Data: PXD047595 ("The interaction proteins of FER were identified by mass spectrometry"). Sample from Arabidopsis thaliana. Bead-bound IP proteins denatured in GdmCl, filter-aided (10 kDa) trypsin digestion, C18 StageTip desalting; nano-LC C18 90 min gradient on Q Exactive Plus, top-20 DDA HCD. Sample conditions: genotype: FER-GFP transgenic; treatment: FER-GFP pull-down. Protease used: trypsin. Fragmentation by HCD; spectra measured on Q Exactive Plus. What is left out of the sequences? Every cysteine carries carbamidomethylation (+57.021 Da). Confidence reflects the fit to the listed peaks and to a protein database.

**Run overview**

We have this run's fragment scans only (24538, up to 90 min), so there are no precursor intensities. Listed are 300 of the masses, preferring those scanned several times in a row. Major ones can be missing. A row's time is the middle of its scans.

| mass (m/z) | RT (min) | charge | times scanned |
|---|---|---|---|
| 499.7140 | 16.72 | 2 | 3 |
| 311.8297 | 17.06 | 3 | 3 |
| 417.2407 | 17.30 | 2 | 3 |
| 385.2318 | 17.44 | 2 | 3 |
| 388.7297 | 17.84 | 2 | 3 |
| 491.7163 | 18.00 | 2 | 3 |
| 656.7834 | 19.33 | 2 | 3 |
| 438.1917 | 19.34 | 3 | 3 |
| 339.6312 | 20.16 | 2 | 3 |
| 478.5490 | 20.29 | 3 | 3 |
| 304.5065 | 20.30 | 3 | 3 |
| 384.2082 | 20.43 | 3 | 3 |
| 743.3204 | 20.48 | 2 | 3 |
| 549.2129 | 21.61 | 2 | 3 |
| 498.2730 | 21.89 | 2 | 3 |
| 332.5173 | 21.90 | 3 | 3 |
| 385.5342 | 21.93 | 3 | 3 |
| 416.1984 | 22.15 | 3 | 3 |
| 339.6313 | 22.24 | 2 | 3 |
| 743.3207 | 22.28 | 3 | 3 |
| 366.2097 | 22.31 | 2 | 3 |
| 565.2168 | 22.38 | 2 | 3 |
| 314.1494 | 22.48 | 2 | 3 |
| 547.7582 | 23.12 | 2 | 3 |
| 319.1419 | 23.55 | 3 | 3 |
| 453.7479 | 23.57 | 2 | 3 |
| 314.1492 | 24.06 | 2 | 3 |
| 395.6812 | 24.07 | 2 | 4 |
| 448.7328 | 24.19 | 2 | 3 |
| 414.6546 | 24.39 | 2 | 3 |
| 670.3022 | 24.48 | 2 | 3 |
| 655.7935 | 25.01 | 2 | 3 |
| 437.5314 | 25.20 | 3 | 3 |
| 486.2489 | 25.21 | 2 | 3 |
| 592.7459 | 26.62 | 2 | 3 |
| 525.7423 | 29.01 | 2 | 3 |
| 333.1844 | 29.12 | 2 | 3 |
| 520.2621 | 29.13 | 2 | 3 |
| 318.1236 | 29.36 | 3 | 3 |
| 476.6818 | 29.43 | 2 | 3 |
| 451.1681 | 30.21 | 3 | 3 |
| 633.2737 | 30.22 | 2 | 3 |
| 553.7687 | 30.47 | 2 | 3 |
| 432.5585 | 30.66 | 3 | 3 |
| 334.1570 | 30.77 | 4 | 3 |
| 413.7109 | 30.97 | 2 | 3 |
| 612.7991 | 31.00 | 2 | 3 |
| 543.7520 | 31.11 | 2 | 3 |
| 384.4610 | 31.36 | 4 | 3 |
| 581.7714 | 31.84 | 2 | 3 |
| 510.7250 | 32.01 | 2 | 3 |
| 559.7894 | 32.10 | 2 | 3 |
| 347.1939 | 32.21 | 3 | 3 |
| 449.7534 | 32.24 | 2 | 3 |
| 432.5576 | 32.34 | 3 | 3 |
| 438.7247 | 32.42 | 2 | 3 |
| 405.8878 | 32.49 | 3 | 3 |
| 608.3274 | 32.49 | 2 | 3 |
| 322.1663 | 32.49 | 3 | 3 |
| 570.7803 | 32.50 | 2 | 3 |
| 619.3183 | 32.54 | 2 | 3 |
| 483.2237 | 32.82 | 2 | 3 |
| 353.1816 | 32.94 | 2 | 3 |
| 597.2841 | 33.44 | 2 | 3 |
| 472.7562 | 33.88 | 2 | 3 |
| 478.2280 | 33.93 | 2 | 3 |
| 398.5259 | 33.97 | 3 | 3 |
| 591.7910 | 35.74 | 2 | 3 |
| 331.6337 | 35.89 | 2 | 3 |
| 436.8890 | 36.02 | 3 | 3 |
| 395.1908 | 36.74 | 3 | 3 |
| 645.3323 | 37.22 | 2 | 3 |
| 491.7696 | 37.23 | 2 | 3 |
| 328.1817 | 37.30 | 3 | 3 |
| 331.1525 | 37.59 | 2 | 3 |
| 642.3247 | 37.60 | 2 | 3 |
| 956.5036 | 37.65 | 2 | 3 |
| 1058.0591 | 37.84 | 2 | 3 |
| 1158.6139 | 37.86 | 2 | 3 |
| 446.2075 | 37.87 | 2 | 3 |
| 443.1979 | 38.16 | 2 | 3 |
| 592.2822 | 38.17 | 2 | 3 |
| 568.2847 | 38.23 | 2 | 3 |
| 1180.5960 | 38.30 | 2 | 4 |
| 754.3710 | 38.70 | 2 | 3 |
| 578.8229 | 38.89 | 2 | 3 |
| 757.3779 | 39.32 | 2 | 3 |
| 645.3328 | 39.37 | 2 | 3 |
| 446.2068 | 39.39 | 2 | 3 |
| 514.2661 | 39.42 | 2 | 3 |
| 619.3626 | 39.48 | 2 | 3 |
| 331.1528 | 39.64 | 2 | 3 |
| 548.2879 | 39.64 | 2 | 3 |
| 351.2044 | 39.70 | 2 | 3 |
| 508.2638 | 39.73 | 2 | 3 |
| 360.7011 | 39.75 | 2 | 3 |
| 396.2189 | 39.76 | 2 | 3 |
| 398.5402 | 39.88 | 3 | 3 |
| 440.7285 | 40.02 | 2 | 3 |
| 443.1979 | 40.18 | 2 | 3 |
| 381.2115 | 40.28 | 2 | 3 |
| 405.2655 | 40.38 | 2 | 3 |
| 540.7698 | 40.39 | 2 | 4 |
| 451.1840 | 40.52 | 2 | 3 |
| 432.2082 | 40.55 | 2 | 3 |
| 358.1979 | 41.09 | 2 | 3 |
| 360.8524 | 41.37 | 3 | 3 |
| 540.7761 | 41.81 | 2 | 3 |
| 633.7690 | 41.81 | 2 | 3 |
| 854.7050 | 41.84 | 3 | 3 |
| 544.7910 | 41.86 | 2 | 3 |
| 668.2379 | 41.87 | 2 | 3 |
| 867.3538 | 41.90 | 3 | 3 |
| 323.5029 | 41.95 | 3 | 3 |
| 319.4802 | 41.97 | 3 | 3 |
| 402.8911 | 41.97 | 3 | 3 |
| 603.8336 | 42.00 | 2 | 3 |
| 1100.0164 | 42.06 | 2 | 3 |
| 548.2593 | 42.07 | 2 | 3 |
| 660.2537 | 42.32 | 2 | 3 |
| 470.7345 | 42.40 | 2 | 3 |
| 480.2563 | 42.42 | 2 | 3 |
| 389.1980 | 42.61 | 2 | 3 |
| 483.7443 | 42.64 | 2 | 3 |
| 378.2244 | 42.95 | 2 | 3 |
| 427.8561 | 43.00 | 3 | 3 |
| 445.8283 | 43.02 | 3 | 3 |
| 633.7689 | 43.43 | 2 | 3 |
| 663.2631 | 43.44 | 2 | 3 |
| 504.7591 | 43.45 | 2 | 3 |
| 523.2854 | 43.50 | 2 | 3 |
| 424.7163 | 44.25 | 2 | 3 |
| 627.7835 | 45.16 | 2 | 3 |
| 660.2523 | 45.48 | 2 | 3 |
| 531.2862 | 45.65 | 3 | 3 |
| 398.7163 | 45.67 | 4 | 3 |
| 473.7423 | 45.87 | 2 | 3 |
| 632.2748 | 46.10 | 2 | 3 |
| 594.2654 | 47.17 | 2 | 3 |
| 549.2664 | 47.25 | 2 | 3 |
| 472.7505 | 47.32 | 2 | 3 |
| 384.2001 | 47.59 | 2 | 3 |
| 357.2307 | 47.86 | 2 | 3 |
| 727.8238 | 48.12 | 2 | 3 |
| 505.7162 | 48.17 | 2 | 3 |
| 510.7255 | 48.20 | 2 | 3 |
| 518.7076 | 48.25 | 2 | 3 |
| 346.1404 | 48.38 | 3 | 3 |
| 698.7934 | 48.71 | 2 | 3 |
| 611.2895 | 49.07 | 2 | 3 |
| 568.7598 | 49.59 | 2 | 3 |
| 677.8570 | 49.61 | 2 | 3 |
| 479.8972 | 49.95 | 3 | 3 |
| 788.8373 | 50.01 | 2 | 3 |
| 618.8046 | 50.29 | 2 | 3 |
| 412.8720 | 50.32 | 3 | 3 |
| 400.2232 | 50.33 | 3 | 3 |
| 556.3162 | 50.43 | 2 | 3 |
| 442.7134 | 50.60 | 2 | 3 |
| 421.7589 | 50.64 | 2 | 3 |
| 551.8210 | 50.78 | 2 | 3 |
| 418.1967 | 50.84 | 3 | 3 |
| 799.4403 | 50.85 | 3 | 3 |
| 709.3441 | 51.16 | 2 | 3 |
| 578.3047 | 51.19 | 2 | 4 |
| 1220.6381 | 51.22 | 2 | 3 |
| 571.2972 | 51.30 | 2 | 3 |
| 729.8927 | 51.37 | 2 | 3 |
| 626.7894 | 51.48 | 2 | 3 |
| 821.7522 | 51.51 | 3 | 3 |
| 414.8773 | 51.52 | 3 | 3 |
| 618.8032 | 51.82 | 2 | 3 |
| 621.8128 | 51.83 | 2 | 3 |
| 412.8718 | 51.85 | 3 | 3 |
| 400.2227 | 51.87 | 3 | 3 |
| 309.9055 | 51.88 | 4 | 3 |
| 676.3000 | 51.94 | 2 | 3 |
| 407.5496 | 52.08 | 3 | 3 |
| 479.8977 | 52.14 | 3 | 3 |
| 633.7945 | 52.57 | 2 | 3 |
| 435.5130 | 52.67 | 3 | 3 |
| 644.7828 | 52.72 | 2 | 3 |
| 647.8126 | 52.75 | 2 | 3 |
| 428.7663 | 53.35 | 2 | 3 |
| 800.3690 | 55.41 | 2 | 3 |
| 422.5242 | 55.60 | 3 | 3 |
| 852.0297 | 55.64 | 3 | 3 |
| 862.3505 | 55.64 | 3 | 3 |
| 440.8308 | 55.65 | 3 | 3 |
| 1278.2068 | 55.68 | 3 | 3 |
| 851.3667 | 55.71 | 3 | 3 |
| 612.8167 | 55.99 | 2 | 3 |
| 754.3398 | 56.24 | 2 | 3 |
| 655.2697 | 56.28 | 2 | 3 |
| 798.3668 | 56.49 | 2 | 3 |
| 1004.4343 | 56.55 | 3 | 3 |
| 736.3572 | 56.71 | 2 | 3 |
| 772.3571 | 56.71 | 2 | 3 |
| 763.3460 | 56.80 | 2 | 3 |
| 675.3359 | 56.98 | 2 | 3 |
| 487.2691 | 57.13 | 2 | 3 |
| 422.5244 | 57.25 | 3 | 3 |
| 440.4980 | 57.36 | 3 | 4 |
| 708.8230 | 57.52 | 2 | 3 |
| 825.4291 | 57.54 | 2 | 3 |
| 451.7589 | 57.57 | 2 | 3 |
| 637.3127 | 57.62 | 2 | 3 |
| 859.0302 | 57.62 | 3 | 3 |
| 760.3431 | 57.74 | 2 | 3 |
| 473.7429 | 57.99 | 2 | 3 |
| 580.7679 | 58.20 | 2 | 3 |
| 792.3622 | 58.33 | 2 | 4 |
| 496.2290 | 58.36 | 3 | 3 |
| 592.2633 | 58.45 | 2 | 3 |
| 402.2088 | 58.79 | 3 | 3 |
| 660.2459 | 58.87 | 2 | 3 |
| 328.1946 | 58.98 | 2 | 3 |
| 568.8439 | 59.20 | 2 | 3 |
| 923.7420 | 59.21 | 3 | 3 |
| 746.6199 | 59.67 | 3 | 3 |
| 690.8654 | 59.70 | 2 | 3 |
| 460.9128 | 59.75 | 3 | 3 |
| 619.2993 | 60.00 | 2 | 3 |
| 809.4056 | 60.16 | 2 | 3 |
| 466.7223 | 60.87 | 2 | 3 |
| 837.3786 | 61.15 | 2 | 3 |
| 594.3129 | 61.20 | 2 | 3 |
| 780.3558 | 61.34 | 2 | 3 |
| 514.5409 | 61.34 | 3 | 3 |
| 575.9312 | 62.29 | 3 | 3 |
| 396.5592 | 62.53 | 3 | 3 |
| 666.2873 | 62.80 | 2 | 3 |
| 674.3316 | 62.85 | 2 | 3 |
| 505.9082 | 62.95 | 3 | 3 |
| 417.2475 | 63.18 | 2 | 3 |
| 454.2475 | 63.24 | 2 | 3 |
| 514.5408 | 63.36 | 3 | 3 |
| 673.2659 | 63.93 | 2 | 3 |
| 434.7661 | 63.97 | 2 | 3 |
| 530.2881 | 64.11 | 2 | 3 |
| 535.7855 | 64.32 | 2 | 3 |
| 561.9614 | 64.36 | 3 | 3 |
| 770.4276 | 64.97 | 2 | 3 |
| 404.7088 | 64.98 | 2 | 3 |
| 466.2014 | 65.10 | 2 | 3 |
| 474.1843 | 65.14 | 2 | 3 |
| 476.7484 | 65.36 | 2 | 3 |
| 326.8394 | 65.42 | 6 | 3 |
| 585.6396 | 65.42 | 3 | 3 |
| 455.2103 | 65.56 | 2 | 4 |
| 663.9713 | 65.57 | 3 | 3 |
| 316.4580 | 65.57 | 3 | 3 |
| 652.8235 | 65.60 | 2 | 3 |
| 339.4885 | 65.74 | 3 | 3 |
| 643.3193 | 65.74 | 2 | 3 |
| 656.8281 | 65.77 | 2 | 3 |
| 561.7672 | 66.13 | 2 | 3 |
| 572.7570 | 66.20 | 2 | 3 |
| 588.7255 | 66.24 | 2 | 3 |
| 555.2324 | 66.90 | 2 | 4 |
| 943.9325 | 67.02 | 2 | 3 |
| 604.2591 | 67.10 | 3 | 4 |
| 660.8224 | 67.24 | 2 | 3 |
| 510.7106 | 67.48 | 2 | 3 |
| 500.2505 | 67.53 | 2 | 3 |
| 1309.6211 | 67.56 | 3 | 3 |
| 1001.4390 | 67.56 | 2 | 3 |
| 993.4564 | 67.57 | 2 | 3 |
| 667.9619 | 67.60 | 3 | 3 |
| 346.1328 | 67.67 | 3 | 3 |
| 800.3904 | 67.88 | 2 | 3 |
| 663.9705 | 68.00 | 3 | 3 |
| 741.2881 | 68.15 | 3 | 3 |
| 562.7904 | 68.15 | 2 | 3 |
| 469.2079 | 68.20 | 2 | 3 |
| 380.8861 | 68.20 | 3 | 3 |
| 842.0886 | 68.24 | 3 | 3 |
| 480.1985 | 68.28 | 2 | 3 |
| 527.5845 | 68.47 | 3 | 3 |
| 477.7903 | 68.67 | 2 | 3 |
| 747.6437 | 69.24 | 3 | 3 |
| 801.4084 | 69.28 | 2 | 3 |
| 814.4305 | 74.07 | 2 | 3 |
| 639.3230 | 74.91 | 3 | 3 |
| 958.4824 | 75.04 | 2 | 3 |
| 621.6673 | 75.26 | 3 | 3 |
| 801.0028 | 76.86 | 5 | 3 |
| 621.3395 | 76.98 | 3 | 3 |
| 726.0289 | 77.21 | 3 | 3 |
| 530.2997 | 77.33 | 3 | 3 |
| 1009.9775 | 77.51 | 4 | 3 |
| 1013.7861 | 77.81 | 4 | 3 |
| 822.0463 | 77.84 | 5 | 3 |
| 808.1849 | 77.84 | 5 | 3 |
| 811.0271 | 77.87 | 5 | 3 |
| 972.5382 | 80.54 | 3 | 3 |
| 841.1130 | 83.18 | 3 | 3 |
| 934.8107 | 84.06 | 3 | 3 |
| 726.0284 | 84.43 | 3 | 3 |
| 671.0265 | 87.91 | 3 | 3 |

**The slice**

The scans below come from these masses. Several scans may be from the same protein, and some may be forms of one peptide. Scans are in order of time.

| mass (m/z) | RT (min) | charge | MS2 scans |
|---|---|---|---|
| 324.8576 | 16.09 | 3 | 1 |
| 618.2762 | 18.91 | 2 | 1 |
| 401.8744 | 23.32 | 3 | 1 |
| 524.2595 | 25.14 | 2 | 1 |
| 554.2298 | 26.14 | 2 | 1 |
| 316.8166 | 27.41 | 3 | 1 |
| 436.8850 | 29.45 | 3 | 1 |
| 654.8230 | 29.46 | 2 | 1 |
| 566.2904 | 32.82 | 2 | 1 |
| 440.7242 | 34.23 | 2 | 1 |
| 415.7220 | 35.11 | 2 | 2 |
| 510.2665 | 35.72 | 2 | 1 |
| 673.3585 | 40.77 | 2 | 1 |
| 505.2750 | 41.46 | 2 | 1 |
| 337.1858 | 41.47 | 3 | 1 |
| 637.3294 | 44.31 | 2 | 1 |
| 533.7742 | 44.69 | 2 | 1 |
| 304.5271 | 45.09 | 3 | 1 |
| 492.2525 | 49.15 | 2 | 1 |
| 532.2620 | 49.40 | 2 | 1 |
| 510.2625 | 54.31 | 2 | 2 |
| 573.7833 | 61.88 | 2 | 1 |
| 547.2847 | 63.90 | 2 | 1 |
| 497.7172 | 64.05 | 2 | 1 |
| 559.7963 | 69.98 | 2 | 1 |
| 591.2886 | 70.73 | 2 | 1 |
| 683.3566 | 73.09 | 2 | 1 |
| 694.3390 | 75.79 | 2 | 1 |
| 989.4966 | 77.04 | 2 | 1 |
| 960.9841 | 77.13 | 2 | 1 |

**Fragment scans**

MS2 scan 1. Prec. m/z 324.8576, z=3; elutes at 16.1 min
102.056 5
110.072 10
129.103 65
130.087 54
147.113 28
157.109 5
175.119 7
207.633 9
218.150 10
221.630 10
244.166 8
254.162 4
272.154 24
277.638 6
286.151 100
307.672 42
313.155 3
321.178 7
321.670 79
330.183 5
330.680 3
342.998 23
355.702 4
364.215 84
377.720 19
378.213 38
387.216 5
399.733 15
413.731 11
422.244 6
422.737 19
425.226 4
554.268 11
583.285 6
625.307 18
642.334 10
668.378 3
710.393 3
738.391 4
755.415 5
Leading candidate: RREEAIAK
Certainty: 0.99
Peaks accounted for: 286.15 (b4++), 321.67 (b5++), 129.10 (y1-H2O+), 130.09 (y1-NH3+), 378.21 (b6++), 147.11 (y1+), 625.31 (b5-NH3+), 413.73 (b7++), 554.27 (b4-NH3+), 221.63 (b3++), 218.15 (y2+), 642.33 (b5+), 277.64 (b4-NH3++), 102.06 (imm E), 157.11 (b2++), 755.42 (b6+), 425.23 (b3-NH3+), 738.39 (b6-NH3+), 313.16 (b5-NH3++), 330.68 (y6++)

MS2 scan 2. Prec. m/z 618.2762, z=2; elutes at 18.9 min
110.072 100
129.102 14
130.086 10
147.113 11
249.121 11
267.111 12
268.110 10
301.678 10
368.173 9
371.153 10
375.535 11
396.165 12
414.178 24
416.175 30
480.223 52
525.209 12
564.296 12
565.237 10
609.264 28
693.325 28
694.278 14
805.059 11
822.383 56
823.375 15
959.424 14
Leading candidate: EFHEETCRK
Certainty: 0.99
Peaks accounted for: 110.07 (imm H), 822.38 (y6+), 480.22 (y7++), 609.26 (prec-H2O++), 693.33 (y5+), 414.18 (b3+), 129.10 (y1-H2O+), 959.42 (y7+), 525.21 (b4-H2O+), 396.17 (b3-H2O+), 267.11 (internal-HE), 564.30 (y4+), 249.12 (a2+), 147.11 (y1+), 130.09 (y1-NH3+)

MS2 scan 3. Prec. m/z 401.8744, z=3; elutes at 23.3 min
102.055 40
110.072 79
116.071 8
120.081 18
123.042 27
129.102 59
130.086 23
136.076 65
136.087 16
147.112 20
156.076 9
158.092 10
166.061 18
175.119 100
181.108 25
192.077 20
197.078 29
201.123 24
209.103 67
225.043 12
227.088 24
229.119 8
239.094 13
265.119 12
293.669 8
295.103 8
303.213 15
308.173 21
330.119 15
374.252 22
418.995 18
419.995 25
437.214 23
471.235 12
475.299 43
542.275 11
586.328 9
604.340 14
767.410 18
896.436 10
Leading candidate: AHVEYETAKR
Certainty: 0.99
Peaks accounted for: 175.12 (y1+), 110.07 (imm H), 209.10 (b2+), 136.08 (imm Y), 475.30 (y4+), 102.06 (imm E), 181.11 (a2+), 201.12 (internal-VE-CO), 437.21 (b4+), 374.25 (y3+), 308.17 (b3+), 767.41 (y6+), 303.21 (y2+), 604.34 (y5+), 158.09 (y1-NH3+), 896.44 (y7+), 586.33 (y5-H2O+), 293.67 (y5-H2O++), 229.12 (internal-VE)

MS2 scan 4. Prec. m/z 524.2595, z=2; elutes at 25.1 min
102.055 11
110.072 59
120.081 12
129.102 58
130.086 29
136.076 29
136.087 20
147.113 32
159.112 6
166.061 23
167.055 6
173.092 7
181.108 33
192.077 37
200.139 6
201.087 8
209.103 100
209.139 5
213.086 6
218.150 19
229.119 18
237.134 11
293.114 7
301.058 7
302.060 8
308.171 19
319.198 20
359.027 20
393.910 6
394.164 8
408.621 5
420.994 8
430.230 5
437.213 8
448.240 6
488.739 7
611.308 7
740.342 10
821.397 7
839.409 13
Compared with scan 3, this peptide measures about 156.10 Da lighter. Recurring here: that scan's b2+, b3+ and b4+. Shifted by that mass: that scan's y2+ to 147.11 (y1+ here), y3+ to 218.15 (y2+ here), y4+ to 319.20 (y3+ here), y5+ to 448.24 (y4+ here), y6+ to 611.31 (y5+ here).
Leading candidate: AHVEYETAK
Certainty: 0.99
Peaks accounted for: 209.10 (b2+), 110.07 (imm H), 129.10 (y1-H2O+), 181.11 (a2+), 147.11 (y1+), 136.08 (imm Y), 130.09 (y1-NH3+), 319.20 (y3+), 308.17 (b3+), 218.15 (y2+), 229.12 (internal-VE), 839.41 (y7+), 237.13 (internal-HV), 102.06 (imm E), 740.34 (y6+), 437.21 (b4+), 488.74 (y8++), 173.09 (internal-TA), 821.40 (y7-H2O+), 293.11 (internal-EY), 611.31 (y5+), 200.14 (y2-H2O+), 448.24 (y4+), 209.14 (internal-HV-CO), 430.23 (y4-H2O+)

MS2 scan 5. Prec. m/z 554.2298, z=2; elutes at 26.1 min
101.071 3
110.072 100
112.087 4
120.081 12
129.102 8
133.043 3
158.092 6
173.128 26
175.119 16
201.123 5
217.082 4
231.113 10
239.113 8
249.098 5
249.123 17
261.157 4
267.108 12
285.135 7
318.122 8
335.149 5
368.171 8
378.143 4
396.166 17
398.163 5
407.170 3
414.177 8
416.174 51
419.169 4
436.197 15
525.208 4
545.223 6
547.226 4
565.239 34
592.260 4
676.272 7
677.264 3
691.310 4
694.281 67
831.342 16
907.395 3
Relative to scan 2, the neutral mass is about 128.09 Da lighter. Recurring here: scan 2's b3+. Shifted by that mass, divided by the ion's charge: scan 2's y4+ to 436.20 (y3+ here), y5+ to 565.24 (y4+ here), y6+ to 694.28 (y5+ here), y7+ to 831.34 (y6+ here), y7++ to 416.17 (y6++ here).
Leading candidate: EFHEETCR
Certainty: 0.99
Peaks accounted for: 110.07 (imm H), 694.28 (y5+), 416.17 (y6++), 565.24 (y4+), 396.17 (b3-H2O+), 249.12 (a2+), 175.12 (y1+), 831.34 (y6+), 436.20 (y3+), 267.11 (internal-HE), 120.08 (imm F), 414.18 (b3+), 318.12 (y2-NH3+), 239.11 (internal-HE-CO), 676.27 (y5-H2O+), 285.14 (internal-FH), 158.09 (y1-NH3+), 545.22 (prec-H2O++), 249.10 (internal-HE-H2O), 335.15 (y2+), 112.09 (imm R-NH3), 419.17 (y3-NH3+), 547.23 (y4-H2O+), 525.21 (b4-H2O+), 133.04 (imm C(cam)), 407.17 (y6-H2O++)

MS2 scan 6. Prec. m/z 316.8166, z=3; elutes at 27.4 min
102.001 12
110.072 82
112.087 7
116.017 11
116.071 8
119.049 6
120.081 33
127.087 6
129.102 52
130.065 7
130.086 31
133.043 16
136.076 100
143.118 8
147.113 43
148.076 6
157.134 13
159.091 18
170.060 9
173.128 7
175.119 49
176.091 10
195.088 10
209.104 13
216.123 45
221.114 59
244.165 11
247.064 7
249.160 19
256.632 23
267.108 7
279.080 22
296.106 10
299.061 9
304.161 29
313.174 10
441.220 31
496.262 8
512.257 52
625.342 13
Leading candidate: CYLAHER
Certainty: 0.99
Peaks accounted for: 136.08 (imm Y), 110.07 (imm H), 221.11 (y3++), 512.26 (y4+), 175.12 (y1+), 441.22 (y3+), 304.16 (y2+), 256.63 (y4++), 133.04 (a1+), 209.10 (internal-AH), 625.34 (y5+), 296.11 (a2+), 313.17 (y5++), 267.11 (internal-HE), 112.09 (imm R-NH3)

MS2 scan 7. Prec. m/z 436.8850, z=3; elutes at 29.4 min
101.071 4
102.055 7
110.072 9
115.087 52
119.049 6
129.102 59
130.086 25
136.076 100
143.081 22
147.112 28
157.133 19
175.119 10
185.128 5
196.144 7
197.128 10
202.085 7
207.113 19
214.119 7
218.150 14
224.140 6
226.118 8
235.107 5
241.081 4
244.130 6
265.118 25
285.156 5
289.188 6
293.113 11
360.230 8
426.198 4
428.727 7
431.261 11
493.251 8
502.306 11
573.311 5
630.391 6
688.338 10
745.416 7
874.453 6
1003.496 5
Leading candidate: AAYEEDKAAAAAK
Certainty: 0.99
Peaks accounted for: 136.08 (imm Y), 129.10 (y1-H2O+), 115.09 (a2+), 147.11 (y1+), 130.09 (y1-NH3+), 265.12 (internal-YE-CO), 143.08 (b2+), 207.11 (internal-AY-CO), 218.15 (y2+), 431.26 (y5+), 293.11 (internal-YE), 502.31 (y6+), 360.23 (y4+), 493.25 (y10-H2O++), 745.42 (y8+), 102.06 (imm E), 428.73 (y9-H2O++), 214.12 (internal-AAA), 289.19 (y3+), 244.13 (internal-DK), 874.45 (y9+), 630.39 (y7+), 235.11 (internal-AY), 285.16 (internal-AAAA), 1003.50 (y10+)

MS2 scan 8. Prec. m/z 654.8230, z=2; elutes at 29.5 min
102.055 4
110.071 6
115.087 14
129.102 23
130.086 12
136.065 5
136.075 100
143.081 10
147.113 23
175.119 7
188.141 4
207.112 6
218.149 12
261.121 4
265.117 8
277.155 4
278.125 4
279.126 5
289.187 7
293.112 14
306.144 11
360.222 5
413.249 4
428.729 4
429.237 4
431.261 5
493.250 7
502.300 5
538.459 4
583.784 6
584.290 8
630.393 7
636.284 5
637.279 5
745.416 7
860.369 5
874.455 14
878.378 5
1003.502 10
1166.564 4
The same neutral mass as scan 7, at another charge and at about the same time. Recurring here: that scan's y3+, y4+, y5+, y6+, y7+, y8+, y9+ and y10+.
Leading candidate: AAYEEDKAAAAAK
Certainty: 0.99
Peaks accounted for: 136.08 (imm Y), 129.10 (y1-H2O+), 147.11 (y1+), 874.46 (y9+), 293.11 (internal-YE), 115.09 (a2+), 130.09 (y1-NH3+), 218.15 (y2+), 306.14 (b3+), 143.08 (b2+), 1003.50 (y10+), 265.12 (internal-YE-CO), 289.19 (y3+), 493.25 (y10-H2O++), 745.42 (y8+), 630.39 (y7+), 583.78 (y11++), 502.30 (y6+), 431.26 (y5+), 860.37 (b8-H2O+), 878.38 (b8+), 360.22 (y4+), 102.06 (imm E), 1166.56 (y11+), 428.73 (y9-H2O++)

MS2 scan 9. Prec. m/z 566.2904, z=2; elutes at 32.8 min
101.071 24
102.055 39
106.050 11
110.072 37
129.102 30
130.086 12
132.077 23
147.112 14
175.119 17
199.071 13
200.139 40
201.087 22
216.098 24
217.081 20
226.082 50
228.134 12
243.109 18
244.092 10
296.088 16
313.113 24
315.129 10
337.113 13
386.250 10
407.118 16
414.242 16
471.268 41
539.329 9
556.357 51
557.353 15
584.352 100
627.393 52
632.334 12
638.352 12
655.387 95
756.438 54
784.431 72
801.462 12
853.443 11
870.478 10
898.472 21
Leading candidate: RVSAGLAENQS
Certainty: 0.99
Peaks accounted for: 584.35 (b6+), 655.39 (b7+), 784.43 (b8+), 756.44 (a8+), 627.39 (a7+), 556.36 (a6+), 471.27 (b5+), 102.06 (imm E), 216.10 (y2-H2O+), 101.07 (imm Q), 898.47 (b9+), 217.08 (y2-NH3+), 414.24 (b4+), 106.05 (y1+), 386.25 (a4+), 870.48 (a9+), 315.13 (internal-AEN)

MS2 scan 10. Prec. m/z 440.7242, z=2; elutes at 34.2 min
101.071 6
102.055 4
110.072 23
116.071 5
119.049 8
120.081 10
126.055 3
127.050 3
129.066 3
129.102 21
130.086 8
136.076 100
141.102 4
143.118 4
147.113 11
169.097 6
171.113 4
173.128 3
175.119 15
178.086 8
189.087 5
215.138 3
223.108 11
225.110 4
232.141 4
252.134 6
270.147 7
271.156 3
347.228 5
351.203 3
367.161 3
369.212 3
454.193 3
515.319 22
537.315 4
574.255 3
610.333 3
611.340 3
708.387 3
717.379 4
Leading candidate: YSDPATVK
Certainty: 0.95
Peaks accounted for: 136.08 (imm Y), 515.32 (y5+), 129.10 (y1-H2O+), 147.11 (y1+), 223.11 (a2+), 130.09 (y1-NH3+), 270.15 (internal-PAT), 169.10 (internal-PA), 252.13 (internal-PAT-H2O), 347.23 (y3+), 717.38 (y7+), 141.10 (internal-PA-CO), 369.21 (internal-PATV)

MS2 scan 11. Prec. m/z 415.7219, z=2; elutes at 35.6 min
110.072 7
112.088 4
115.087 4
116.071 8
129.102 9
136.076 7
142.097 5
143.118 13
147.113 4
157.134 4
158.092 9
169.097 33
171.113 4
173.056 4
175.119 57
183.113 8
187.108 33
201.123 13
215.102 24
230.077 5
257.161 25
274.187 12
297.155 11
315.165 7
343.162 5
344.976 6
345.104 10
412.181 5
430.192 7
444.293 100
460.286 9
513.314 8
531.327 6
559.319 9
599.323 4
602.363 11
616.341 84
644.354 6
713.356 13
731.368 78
Leading candidate: VDGDGIVR
Certainty: 0.99
Peaks accounted for: 444.29 (y4+), 616.34 (y6+), 731.37 (y7+), 175.12 (y1+), 187.11 (a2+), 257.16 (y2-NH3+), 215.10 (b2+), 713.36 (y7-H2O+), 143.12 (internal-GI-CO), 274.19 (y2+), 345.10 (internal-DGDG), 559.32 (y5+), 158.09 (y1-NH3+), 343.16 (internal-GDGI), 230.08 (internal-GDG), 173.06 (internal-DG), 171.11 (internal-GI), 112.09 (imm R-NH3)

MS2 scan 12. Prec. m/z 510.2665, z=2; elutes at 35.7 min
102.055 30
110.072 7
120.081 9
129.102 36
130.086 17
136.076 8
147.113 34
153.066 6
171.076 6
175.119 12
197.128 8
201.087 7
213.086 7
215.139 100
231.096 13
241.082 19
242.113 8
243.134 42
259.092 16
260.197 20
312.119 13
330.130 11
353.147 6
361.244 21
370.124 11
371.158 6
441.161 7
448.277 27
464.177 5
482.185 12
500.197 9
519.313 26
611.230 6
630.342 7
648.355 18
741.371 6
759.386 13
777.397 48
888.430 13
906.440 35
Leading candidate: IEEEASTLK
Certainty: 0.99
Peaks accounted for: 215.14 (a2+), 777.40 (y7+), 243.13 (b2+), 129.10 (y1-H2O+), 906.44 (y8+), 147.11 (y1+), 102.06 (imm E), 448.28 (y4+), 519.31 (y5+), 361.24 (y3+), 260.20 (y2+), 241.08 (internal-EE-H2O), 648.36 (y6+), 130.09 (y1-NH3+), 259.09 (internal-EE), 231.10 (internal-EE-CO), 759.39 (y7-H2O+), 312.12 (internal-EEA-H2O), 888.43 (y8-H2O+), 330.13 (internal-EEA), 630.34 (y6-H2O+), 201.09 (internal-EA)

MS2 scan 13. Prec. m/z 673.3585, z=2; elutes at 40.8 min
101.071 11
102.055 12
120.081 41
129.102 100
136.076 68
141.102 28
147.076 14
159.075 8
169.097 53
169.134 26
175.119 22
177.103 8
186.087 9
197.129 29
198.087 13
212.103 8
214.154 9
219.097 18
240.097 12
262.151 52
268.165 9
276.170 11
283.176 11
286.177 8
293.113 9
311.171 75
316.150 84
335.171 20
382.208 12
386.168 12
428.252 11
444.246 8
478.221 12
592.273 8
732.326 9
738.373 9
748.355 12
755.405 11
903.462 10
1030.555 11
Leading candidate: KLQQEQFKPAE
Certainty: 0.75
Alternative assignments: anything else, probability 0.25
Peaks accounted for: 316.15 (y3+), 120.08 (imm F), 219.10 (y2+), 102.06 (imm E), 386.17 (internal-QQE), 1030.56 (b8+), 755.41 (b6+), 101.07 (imm Q), 738.37 (b6-NH3+), 444.25 (y4+)

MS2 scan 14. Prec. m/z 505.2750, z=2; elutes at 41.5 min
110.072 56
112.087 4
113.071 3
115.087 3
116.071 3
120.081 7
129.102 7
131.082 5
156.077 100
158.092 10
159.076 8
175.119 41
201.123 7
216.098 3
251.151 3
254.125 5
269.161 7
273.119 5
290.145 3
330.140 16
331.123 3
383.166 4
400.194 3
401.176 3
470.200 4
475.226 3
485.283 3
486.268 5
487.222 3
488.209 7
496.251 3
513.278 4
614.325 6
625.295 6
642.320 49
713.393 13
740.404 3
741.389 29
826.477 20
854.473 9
Leading candidate: NRELEVIH
Certainty: 0.99
Peaks accounted for: 156.08 (y1+), 110.07 (imm H), 642.32 (b5+), 741.39 (b6+), 826.48 (a7+), 713.39 (a6+), 854.47 (b7+), 269.16 (y2+), 625.30 (b5-NH3+), 614.33 (a5+), 254.13 (b2-NH3+), 112.09 (imm R-NH3), 513.28 (b4+), 383.17 (b3-NH3+), 485.28 (a4+), 496.25 (b4-NH3+), 400.19 (b3+), 251.15 (y2-H2O+)

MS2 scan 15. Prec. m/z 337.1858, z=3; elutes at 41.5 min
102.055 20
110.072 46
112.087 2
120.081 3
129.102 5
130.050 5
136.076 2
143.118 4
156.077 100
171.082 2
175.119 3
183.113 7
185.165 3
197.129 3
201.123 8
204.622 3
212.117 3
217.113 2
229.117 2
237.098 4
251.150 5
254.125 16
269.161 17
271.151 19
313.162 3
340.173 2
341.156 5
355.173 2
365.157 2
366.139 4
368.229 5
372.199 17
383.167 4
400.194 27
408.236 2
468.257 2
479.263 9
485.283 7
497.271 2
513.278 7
The same neutral mass as scan 14, at another charge and at about the same time. The peaks in common include scan 14's b3+, b4+, y1+ and y2+.
Leading candidate: NRELEVIH
Certainty: 0.99
Peaks accounted for: 156.08 (y1+), 110.07 (imm H), 400.19 (b3+), 102.06 (imm E), 271.15 (b2+), 269.16 (y2+), 372.20 (a3+), 254.13 (b2-NH3+), 479.26 (y4-H2O+), 201.12 (internal-EV-CO), 513.28 (b4+), 485.28 (a4+), 368.23 (y3+), 251.15 (y2-H2O+), 383.17 (b3-NH3+), 229.12 (internal-EV), 497.27 (y4+), 112.09 (imm R-NH3)

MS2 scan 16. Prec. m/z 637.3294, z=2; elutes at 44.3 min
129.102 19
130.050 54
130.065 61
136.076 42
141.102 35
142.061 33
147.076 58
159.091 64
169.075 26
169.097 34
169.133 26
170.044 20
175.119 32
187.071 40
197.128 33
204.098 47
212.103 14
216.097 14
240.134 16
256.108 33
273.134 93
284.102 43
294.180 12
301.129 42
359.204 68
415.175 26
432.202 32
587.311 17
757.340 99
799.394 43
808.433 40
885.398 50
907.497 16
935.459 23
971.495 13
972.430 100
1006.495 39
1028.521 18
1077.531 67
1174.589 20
Leading candidate: VPAASRPVEYGQ
Certainty: 0.98
Peaks accounted for: 1077.53 (y10+), 147.08 (y1+), 130.05 (y1-NH3+), 204.10 (y2+), 136.08 (imm Y), 187.07 (y2-NH3+), 1006.50 (y9+), 197.13 (b2+), 169.13 (a2+), 935.46 (y8+), 1174.59 (y11+), 907.50 (b9+), 240.13 (internal-PAA)

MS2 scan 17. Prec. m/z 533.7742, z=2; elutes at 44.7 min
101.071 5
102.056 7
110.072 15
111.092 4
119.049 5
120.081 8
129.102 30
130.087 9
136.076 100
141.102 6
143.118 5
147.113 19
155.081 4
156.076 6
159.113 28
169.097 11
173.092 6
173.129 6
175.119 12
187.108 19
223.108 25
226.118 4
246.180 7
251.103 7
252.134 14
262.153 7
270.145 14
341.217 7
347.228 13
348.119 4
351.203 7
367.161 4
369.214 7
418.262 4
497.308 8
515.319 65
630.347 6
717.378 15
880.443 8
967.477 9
Against scan 10, this peptide measures about 186.10 Da heavier. The peaks in common include that scan's y1+, y3+, y5+ and y7+.
Leading candidate: VSYSDPATVK
Certainty: 0.99
Peaks accounted for: 136.08 (imm Y), 515.32 (y5+), 129.10 (y1-H2O+), 159.11 (a2+), 223.11 (internal-SY-CO), 147.11 (y1+), 187.11 (b2+), 717.38 (y7+), 252.13 (internal-PAT-H2O), 270.15 (internal-PAT), 347.23 (y3+), 169.10 (b2-H2O+), 967.48 (y9+), 130.09 (y1-NH3+), 497.31 (y5-H2O+), 880.44 (y8+), 246.18 (y2+), 251.10 (internal-SY), 369.21 (internal-PATV), 173.09 (internal-AT), 630.35 (y6+), 418.26 (y4+), 155.08 (internal-AT-H2O)

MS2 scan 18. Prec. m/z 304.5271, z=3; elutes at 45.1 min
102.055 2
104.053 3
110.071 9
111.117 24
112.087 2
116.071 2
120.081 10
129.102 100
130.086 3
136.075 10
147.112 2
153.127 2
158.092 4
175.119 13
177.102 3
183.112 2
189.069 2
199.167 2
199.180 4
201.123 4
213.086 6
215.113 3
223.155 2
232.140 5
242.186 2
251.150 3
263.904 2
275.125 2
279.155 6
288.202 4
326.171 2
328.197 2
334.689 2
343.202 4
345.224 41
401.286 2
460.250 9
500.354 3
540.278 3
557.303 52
Leading candidate: LIKPDLGR
Certainty: 0.99
Peaks accounted for: 557.30 (y5+), 345.22 (y3+), 175.12 (y1+), 460.25 (y4+), 279.16 (y5++), 213.09 (internal-PD), 232.14 (y2+), 158.09 (y1-NH3+), 343.20 (y6++), 199.18 (a2+), 215.11 (y2-NH3+), 540.28 (y5-NH3+), 242.19 (internal-IK), 334.69 (y6-NH3++), 326.17 (internal-PDL), 112.09 (imm R-NH3), 328.20 (y3-NH3+)

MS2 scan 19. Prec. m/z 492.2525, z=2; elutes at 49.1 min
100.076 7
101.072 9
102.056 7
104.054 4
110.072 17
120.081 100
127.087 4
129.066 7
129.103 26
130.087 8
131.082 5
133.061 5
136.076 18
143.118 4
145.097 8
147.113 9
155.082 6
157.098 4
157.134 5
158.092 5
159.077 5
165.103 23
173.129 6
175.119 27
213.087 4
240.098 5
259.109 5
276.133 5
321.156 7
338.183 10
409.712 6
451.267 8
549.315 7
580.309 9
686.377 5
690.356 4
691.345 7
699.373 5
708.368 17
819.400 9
Leading candidate: FQQEIYR
Certainty: 0.99
Peaks accounted for: 120.08 (imm F), 175.12 (y1+), 136.08 (imm Y), 708.37 (y5+), 338.18 (y2+), 819.40 (y6-NH3+), 101.07 (imm Q), 580.31 (y4+), 451.27 (y3+), 321.16 (y2-NH3+), 691.35 (y5-NH3+), 102.06 (imm E), 409.71 (y6-H2O++), 158.09 (y1-NH3+), 259.11 (b2-NH3+), 276.13 (b2+), 690.36 (y5-H2O+)

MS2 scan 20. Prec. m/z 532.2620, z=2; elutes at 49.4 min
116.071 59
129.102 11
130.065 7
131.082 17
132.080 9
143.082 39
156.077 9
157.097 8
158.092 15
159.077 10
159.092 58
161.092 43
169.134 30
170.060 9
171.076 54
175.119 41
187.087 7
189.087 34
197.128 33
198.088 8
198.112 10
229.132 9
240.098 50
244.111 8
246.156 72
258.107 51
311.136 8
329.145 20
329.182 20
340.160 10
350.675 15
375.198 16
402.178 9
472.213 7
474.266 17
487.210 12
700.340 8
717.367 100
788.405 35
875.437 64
Leading candidate: STSAWGVEAR
Certainty: 0.99
Peaks accounted for: 717.37 (y6+), 246.16 (y2+), 875.44 (y8+), 159.09 (imm W), 171.08 (b2-H2O+), 258.11 (b3-H2O+), 161.09 (a2+), 175.12 (y1+), 788.41 (y7+), 189.09 (b2+), 329.15 (b4-H2O+), 474.27 (y4+), 131.08 (internal-SA-CO), 375.20 (y3+), 350.68 (y6-NH3++), 158.09 (y1-NH3+), 129.10 (internal-GV-CO), 159.08 (internal-SA), 229.13 (y2-NH3+), 402.18 (internal-SAWG), 157.10 (internal-GV), 700.34 (y6-NH3+)

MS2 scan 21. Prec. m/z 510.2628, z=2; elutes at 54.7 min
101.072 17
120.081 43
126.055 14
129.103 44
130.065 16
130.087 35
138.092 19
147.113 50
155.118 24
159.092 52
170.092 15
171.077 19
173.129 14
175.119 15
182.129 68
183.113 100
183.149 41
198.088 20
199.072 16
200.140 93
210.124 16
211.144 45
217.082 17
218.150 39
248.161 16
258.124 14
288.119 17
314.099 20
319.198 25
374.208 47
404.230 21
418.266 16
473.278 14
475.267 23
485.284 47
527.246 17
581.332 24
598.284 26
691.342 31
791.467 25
Leading candidate: QSLSEAWAK
Certainty: 0.99
Peaks accounted for: 200.14 (y2-H2O+), 159.09 (imm W), 147.11 (y1+), 129.10 (y1-H2O+), 218.15 (y2+), 130.09 (y1-NH3+), 691.34 (y6+), 598.28 (b6-H2O+), 475.27 (y4+), 404.23 (y3+), 198.09 (b2-H2O+), 101.07 (a1+), 288.12 (internal-SEA), 527.25 (b5-H2O+), 199.07 (b2-NH3+)

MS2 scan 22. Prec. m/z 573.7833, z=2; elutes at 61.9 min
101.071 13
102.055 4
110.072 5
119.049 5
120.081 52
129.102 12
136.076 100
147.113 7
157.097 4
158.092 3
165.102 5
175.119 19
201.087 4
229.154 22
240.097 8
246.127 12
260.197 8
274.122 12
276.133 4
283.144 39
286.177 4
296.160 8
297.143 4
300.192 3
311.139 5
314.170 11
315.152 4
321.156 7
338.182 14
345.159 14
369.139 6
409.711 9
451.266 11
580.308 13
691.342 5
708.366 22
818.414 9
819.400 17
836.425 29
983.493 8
Relative to scan 19, this peptide measures about 163.06 Da heavier. Shared peaks include that scan's y1+, y2+, y3+, y4+ and y5+.
Leading candidate: YFQQEIYR
Certainty: 0.99
Peaks accounted for: 136.08 (imm Y), 120.08 (imm F), 283.14 (a2+), 836.43 (y6+), 708.37 (y5+), 175.12 (y1+), 819.40 (y6-NH3+), 338.18 (y2+), 580.31 (y4+), 101.07 (imm Q), 451.27 (y3+), 409.71 (y6-H2O++), 818.41 (y6-H2O+), 983.49 (y7+), 321.16 (y2-NH3+), 691.34 (y5-NH3+), 311.14 (b2+), 276.13 (internal-FQ), 102.06 (imm E), 158.09 (y1-NH3+)

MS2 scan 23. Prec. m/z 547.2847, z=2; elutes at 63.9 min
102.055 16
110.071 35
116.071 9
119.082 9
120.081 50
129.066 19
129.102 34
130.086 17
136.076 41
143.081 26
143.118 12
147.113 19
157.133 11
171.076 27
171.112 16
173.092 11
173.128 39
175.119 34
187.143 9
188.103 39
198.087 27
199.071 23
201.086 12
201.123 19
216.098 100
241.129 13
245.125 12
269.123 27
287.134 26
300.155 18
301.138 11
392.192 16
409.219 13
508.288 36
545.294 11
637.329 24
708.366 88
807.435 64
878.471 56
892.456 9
Leading candidate: NTAVAEVFSR
Certainty: 0.99
Peaks accounted for: 216.10 (b2+), 708.37 (y6+), 807.44 (y7+), 878.47 (y8+), 120.08 (imm F), 188.10 (a2+), 508.29 (y4+), 175.12 (y1+), 269.12 (b3-H2O+), 198.09 (b2-H2O+), 287.13 (b3+), 637.33 (y5+), 199.07 (b2-NH3+), 300.16 (internal-VAE), 102.06 (imm E), 392.19 (y3-NH3+), 171.11 (internal-AV), 409.22 (y3+), 201.09 (internal-AE), 245.13 (y2-NH3+), 143.12 (internal-AV-CO), 173.09 (internal-TA)

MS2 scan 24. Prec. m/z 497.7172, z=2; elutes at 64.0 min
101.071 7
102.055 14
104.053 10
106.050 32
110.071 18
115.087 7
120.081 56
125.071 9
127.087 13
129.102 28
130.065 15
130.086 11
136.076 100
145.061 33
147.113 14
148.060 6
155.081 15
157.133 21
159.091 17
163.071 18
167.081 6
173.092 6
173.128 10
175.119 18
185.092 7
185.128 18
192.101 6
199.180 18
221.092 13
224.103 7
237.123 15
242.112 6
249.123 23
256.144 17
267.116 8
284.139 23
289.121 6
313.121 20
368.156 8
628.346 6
Leading candidate: GPSGSPWYGS
Certainty: 0.60
Alternative assignments: anything else, probability 0.40
Peaks accounted for: 136.08 (imm Y), 145.06 (y2-H2O+), 106.05 (y1+), 163.07 (y2+), 159.09 (imm W), 155.08 (b2+), 127.09 (a2+), 368.16 (b5-H2O+), 224.10 (b3-H2O+), 242.11 (b3+)

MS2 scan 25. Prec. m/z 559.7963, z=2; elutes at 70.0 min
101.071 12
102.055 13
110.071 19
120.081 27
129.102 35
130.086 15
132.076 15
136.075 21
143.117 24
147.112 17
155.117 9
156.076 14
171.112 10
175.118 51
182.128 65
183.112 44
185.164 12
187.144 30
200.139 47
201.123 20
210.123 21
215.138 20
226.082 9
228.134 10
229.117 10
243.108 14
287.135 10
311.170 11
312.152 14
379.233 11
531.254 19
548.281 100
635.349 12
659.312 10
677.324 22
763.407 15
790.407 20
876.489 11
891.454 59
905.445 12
Leading candidate: QVTLEPFER
Certainty: 0.99
Peaks accounted for: 548.28 (y4+), 891.45 (y7+), 175.12 (y1+), 200.14 (a2+), 183.11 (internal-VT-H2O), 187.14 (internal-TL-CO), 120.08 (imm F), 677.32 (y5+), 210.12 (b2-H2O+), 201.12 (internal-VT), 215.14 (internal-TL), 790.41 (y6+), 531.25 (y4-NH3+), 312.15 (b3-NH3+), 102.06 (imm E), 101.07 (a1+), 311.17 (b3-H2O+), 228.13 (b2+), 659.31 (y5-H2O+), 287.14 (y2-NH3+)

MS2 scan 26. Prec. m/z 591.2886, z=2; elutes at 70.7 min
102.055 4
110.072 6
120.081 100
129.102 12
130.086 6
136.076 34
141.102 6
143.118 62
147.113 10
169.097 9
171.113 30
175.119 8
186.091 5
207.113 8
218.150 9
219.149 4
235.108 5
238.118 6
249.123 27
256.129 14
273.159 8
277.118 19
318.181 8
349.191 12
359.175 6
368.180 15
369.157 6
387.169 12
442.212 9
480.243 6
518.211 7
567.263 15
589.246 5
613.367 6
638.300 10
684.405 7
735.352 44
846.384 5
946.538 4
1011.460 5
Leading candidate: AVFEPASMMAK
Certainty: 0.99
Peaks accounted for: 120.08 (imm F), 143.12 (a2+), 735.35 (y7+), 171.11 (b2+), 249.12 (internal-FE-CO), 277.12 (internal-FE), 368.18 (y7++), 567.26 (y5+), 256.13 (internal-PAS), 129.10 (y1-H2O+), 349.19 (y3+), 387.17 (internal-PASM), 147.11 (y1+), 638.30 (y6+), 169.10 (internal-PA), 218.15 (y2+), 318.18 (b3+), 518.21 (internal-PASMM), 238.12 (internal-PAS-H2O), 141.10 (internal-PA-CO), 359.18 (y7-H2O++), 130.09 (y1-NH3+), 1011.46 (y9+), 589.25 (internal-PASMMA), 846.38 (y8-H2O+), 102.06 (imm E)

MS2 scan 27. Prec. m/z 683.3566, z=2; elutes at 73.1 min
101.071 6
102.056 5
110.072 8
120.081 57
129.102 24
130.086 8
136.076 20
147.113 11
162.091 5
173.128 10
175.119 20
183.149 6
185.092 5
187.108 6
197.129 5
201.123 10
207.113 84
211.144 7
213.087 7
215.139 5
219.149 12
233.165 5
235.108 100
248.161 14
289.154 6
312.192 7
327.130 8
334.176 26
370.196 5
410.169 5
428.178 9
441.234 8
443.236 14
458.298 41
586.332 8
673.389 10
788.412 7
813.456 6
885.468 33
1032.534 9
Leading candidate: SFVFPDNTPLTK
Certainty: 0.99
Peaks accounted for: 235.11 (b2+), 207.11 (a2+), 120.08 (imm F), 458.30 (y4+), 885.47 (y8+), 334.18 (b3+), 129.10 (y1-H2O+), 248.16 (y2+), 443.24 (y8++), 147.11 (y1+), 673.39 (y6+), 1032.53 (y9+), 428.18 (internal-PDNT), 327.13 (internal-PDN), 130.09 (y1-NH3+), 213.09 (internal-PD), 788.41 (y7+), 312.19 (internal-TPL), 211.14 (internal-PL), 183.15 (internal-PL-CO), 197.13 (internal-LT-H2O), 215.14 (internal-LT), 185.09 (internal-PD-CO)

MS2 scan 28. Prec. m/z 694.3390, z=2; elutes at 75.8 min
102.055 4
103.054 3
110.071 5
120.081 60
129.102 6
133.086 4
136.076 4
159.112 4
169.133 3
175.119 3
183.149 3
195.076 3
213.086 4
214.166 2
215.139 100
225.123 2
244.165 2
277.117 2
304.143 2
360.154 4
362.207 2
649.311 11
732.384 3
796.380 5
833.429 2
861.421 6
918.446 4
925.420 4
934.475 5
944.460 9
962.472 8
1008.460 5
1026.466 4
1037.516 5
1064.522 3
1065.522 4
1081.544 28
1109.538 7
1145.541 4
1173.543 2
Leading candidate: RM(ox)PTFFETFPV
Certainty: 0.99
Peaks accounted for: 215.14 (y2+), 120.08 (imm F), 649.31 (b5+), 962.47 (b8-CH4SO+), 1109.54 (b9-CH4SO+), 861.42 (b7-CH4SO+), 796.38 (b6+), 1008.46 (b8-H2O+), 102.06 (imm E), 925.42 (b7+), 1145.54 (a9+), 1026.47 (b8+), 732.38 (b6-CH4SO+), 362.21 (y3+), 304.14 (b2+), 277.12 (internal-FE), 1173.54 (b9+)

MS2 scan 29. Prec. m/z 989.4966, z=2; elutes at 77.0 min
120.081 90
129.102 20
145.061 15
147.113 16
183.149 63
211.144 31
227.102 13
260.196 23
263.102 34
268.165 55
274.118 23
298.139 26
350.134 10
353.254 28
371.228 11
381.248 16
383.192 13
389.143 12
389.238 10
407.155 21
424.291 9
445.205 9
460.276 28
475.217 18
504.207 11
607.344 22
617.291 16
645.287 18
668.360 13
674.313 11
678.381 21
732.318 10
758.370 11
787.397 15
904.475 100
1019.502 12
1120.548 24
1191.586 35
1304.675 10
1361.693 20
Leading candidate: GSFDPLGLATDPEAFAELK
Certainty: 0.99
Peaks accounted for: 904.48 (y8+), 120.08 (imm F), 183.15 (internal-PL-CO), 268.17 (internal-PLG), 1191.59 (y11+), 263.10 (internal-FD), 211.14 (internal-PL), 460.28 (y4+), 298.14 (internal-PEA), 1120.55 (y10+), 260.20 (y2+), 274.12 (b3-H2O+), 607.34 (y5+), 678.38 (y6+), 407.16 (b4+), 1361.69 (y13+), 129.10 (y1-H2O+), 645.29 (internal-PEAFAE), 617.29 (b6+), 147.11 (y1+), 381.25 (internal-PLGL), 145.06 (b2+), 787.40 (b8+), 383.19 (internal-DPLG), 227.10 (internal-PE), 389.14 (b4-H2O+), 1019.50 (y9+), 371.23 (y3-H2O+), 504.21 (b5+), 674.31 (b7+), 389.24 (y3+), 350.13 (internal-SFD), 1304.68 (y12+), 445.21 (internal-PEAF)

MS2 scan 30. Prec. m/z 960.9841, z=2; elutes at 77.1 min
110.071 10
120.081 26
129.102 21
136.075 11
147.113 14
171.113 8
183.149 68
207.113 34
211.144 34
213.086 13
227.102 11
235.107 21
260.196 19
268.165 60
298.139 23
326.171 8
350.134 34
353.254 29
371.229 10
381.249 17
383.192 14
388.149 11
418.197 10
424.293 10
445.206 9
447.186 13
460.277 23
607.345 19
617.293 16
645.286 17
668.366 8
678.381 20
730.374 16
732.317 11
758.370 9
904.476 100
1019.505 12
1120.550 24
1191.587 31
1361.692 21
Compared with scan 29, this peptide measures about 57.02 Da lighter. Shared peaks include that scan's y4+, y5+, y6+, y8+, y9+, y10+, y11+ and y13+. Shifted by that mass: that scan's b4+ to 350.13 (b3+ here), b5+ to 447.19 (b4+ here), b7+ to 617.29 (b6+ here), b8+ to 730.37 (b7+ here).
Leading candidate: SFDPLGLATDPEAFAELK
Certainty: 0.99
Peaks accounted for: 904.48 (y8+), 183.15 (internal-PL-CO), 268.17 (internal-PLG), 207.11 (a2+), 211.14 (internal-PL), 350.13 (b3+), 1191.59 (y11+), 120.08 (imm F), 1120.55 (y10+), 298.14 (internal-PEA), 460.28 (y4+), 235.11 (b2+), 129.10 (y1-H2O+), 1361.69 (y13+), 678.38 (y6+), 260.20 (y2+), 607.35 (y5+), 645.29 (internal-PEAFAE), 381.25 (internal-PLGL), 617.29 (b6+), 730.37 (b7+), 383.19 (internal-DPLG), 147.11 (y1+), 447.19 (b4+), 213.09 (internal-DP), 1019.51 (y9+), 227.10 (internal-PE), 371.23 (y3-H2O+), 445.21 (internal-PEAF), 326.17 (internal-DPL), 171.11 (internal-LG)

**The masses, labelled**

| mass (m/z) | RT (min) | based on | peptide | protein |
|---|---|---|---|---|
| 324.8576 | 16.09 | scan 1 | RREEAIAK | SCAMP4 |
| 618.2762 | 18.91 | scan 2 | EFHEETCRK | ASN2 (or a close relative) |
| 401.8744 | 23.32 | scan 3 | AHVEYETAKR | TUFA |
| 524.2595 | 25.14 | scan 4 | AHVEYETAK | TUFA |
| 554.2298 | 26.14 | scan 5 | EFHEETCR | ASN2 (or a close relative) |
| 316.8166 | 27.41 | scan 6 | CYLAHER | ASN2 (or a close relative) |
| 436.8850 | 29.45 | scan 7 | AAYEEDKAAAAAK | ASN2 |
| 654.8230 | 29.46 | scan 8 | AAYEEDKAAAAAK | ASN2 |
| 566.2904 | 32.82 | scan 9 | RVSAGLAENQS | psbB |
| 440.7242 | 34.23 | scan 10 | YSDPATVK | psbB |
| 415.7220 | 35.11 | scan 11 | VDGDGIVR | psbB |
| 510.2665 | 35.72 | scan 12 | IEEEASTLK | PDIL2-1 |
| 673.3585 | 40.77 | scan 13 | KLQQEQFKPAE (uncertain) | FIB1 (or a close relative), if the peptide is right |
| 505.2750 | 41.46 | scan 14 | NRELEVIH | LHCB1.1 (or a close relative) |
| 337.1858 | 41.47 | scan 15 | NRELEVIH | LHCB1.1 (or a close relative) |
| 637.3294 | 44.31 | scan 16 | VPAASRPVEYGQ | SCAMP4 |
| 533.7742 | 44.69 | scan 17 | VSYSDPATVK | psbB |
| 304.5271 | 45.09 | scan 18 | LIKPDLGR | ASN2 |
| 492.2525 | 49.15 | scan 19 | FQQEIYR | psbB |
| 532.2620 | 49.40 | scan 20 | STSAWGVEAR | ASN2 (or a close relative) |
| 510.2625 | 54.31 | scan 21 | QSLSEAWAK | psbB |
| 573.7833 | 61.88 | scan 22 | YFQQEIYR | psbB |
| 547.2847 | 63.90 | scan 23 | NTAVAEVFSR | TUBA5 (or a close relative) |
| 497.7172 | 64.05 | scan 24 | GPSGSPWYGS (uncertain) | LHCB1.1 (or a close relative), if the peptide is right |
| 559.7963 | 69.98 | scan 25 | QVTLEPFER | FIB1 (or a close relative) |
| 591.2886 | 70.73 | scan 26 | AVFEPASMMAK | TUBA5 |
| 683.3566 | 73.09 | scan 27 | SFVFPDNTPLTK | ASN2 (or a close relative) |
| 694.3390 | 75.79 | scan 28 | RM(ox)PTFFETFPV | psbB |
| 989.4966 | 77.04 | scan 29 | GSFDPLGLATDPEAFAELK | LHCB1.1 (or a close relative) |
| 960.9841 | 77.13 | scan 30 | SFDPLGLATDPEAFAELK | LHCB1.1 (or a close relative) |

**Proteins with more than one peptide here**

- Scans 1 and 16: 2 peptides of Secretory carrier-associated membrane protein 4 (SCAMP4, Q9C6X2). These scans cover residues 27-38 and 77-84 of its 264 residues.
- Scans 2, 5, 6, 7, 8, 18, 20 and 27: 7 peptides of Asparagine synthetase [glutamine-hydrolyzing] 2 (ASN2, Q9LV77). These scans cover residues 44-50, 363-371, 386-395, 416-423, 482-493 and 552-564 of its 578 residues. 5 of the peptides could also come from a close relative.
- Scans 3 and 4: 2 peptides of Elongation factor Tu, mitochondrial (TUFA, Q9ZT91). These scans cover residues 121-130 of its 454 residues.
- Scans 9, 10, 11, 17, 19, 21, 22 and 28: 8 peptides of Photosystem II CP47 reaction center protein (psbB, P56777). These scans cover residues 279-304, 358-368, 371-378 and 409-418 of its 508 residues.
- Scans 14, 15, 29 and 30: 3 peptides of Chlorophyll a-b binding protein 2, chloroplastic (LHCB1.1, P0CJ48). These scans cover residues 95-102 and 194-212 of its 267 residues. Each could also come from a close relative. Scan 24 may belong here too.
- Scans 23 and 26: 2 peptides of Tubulin alpha-5 chain (TUBA5, B9DHQ0). These scans cover residues 294-304 and 381-390 of its 450 residues. 1 of the peptides could also come from a close relative.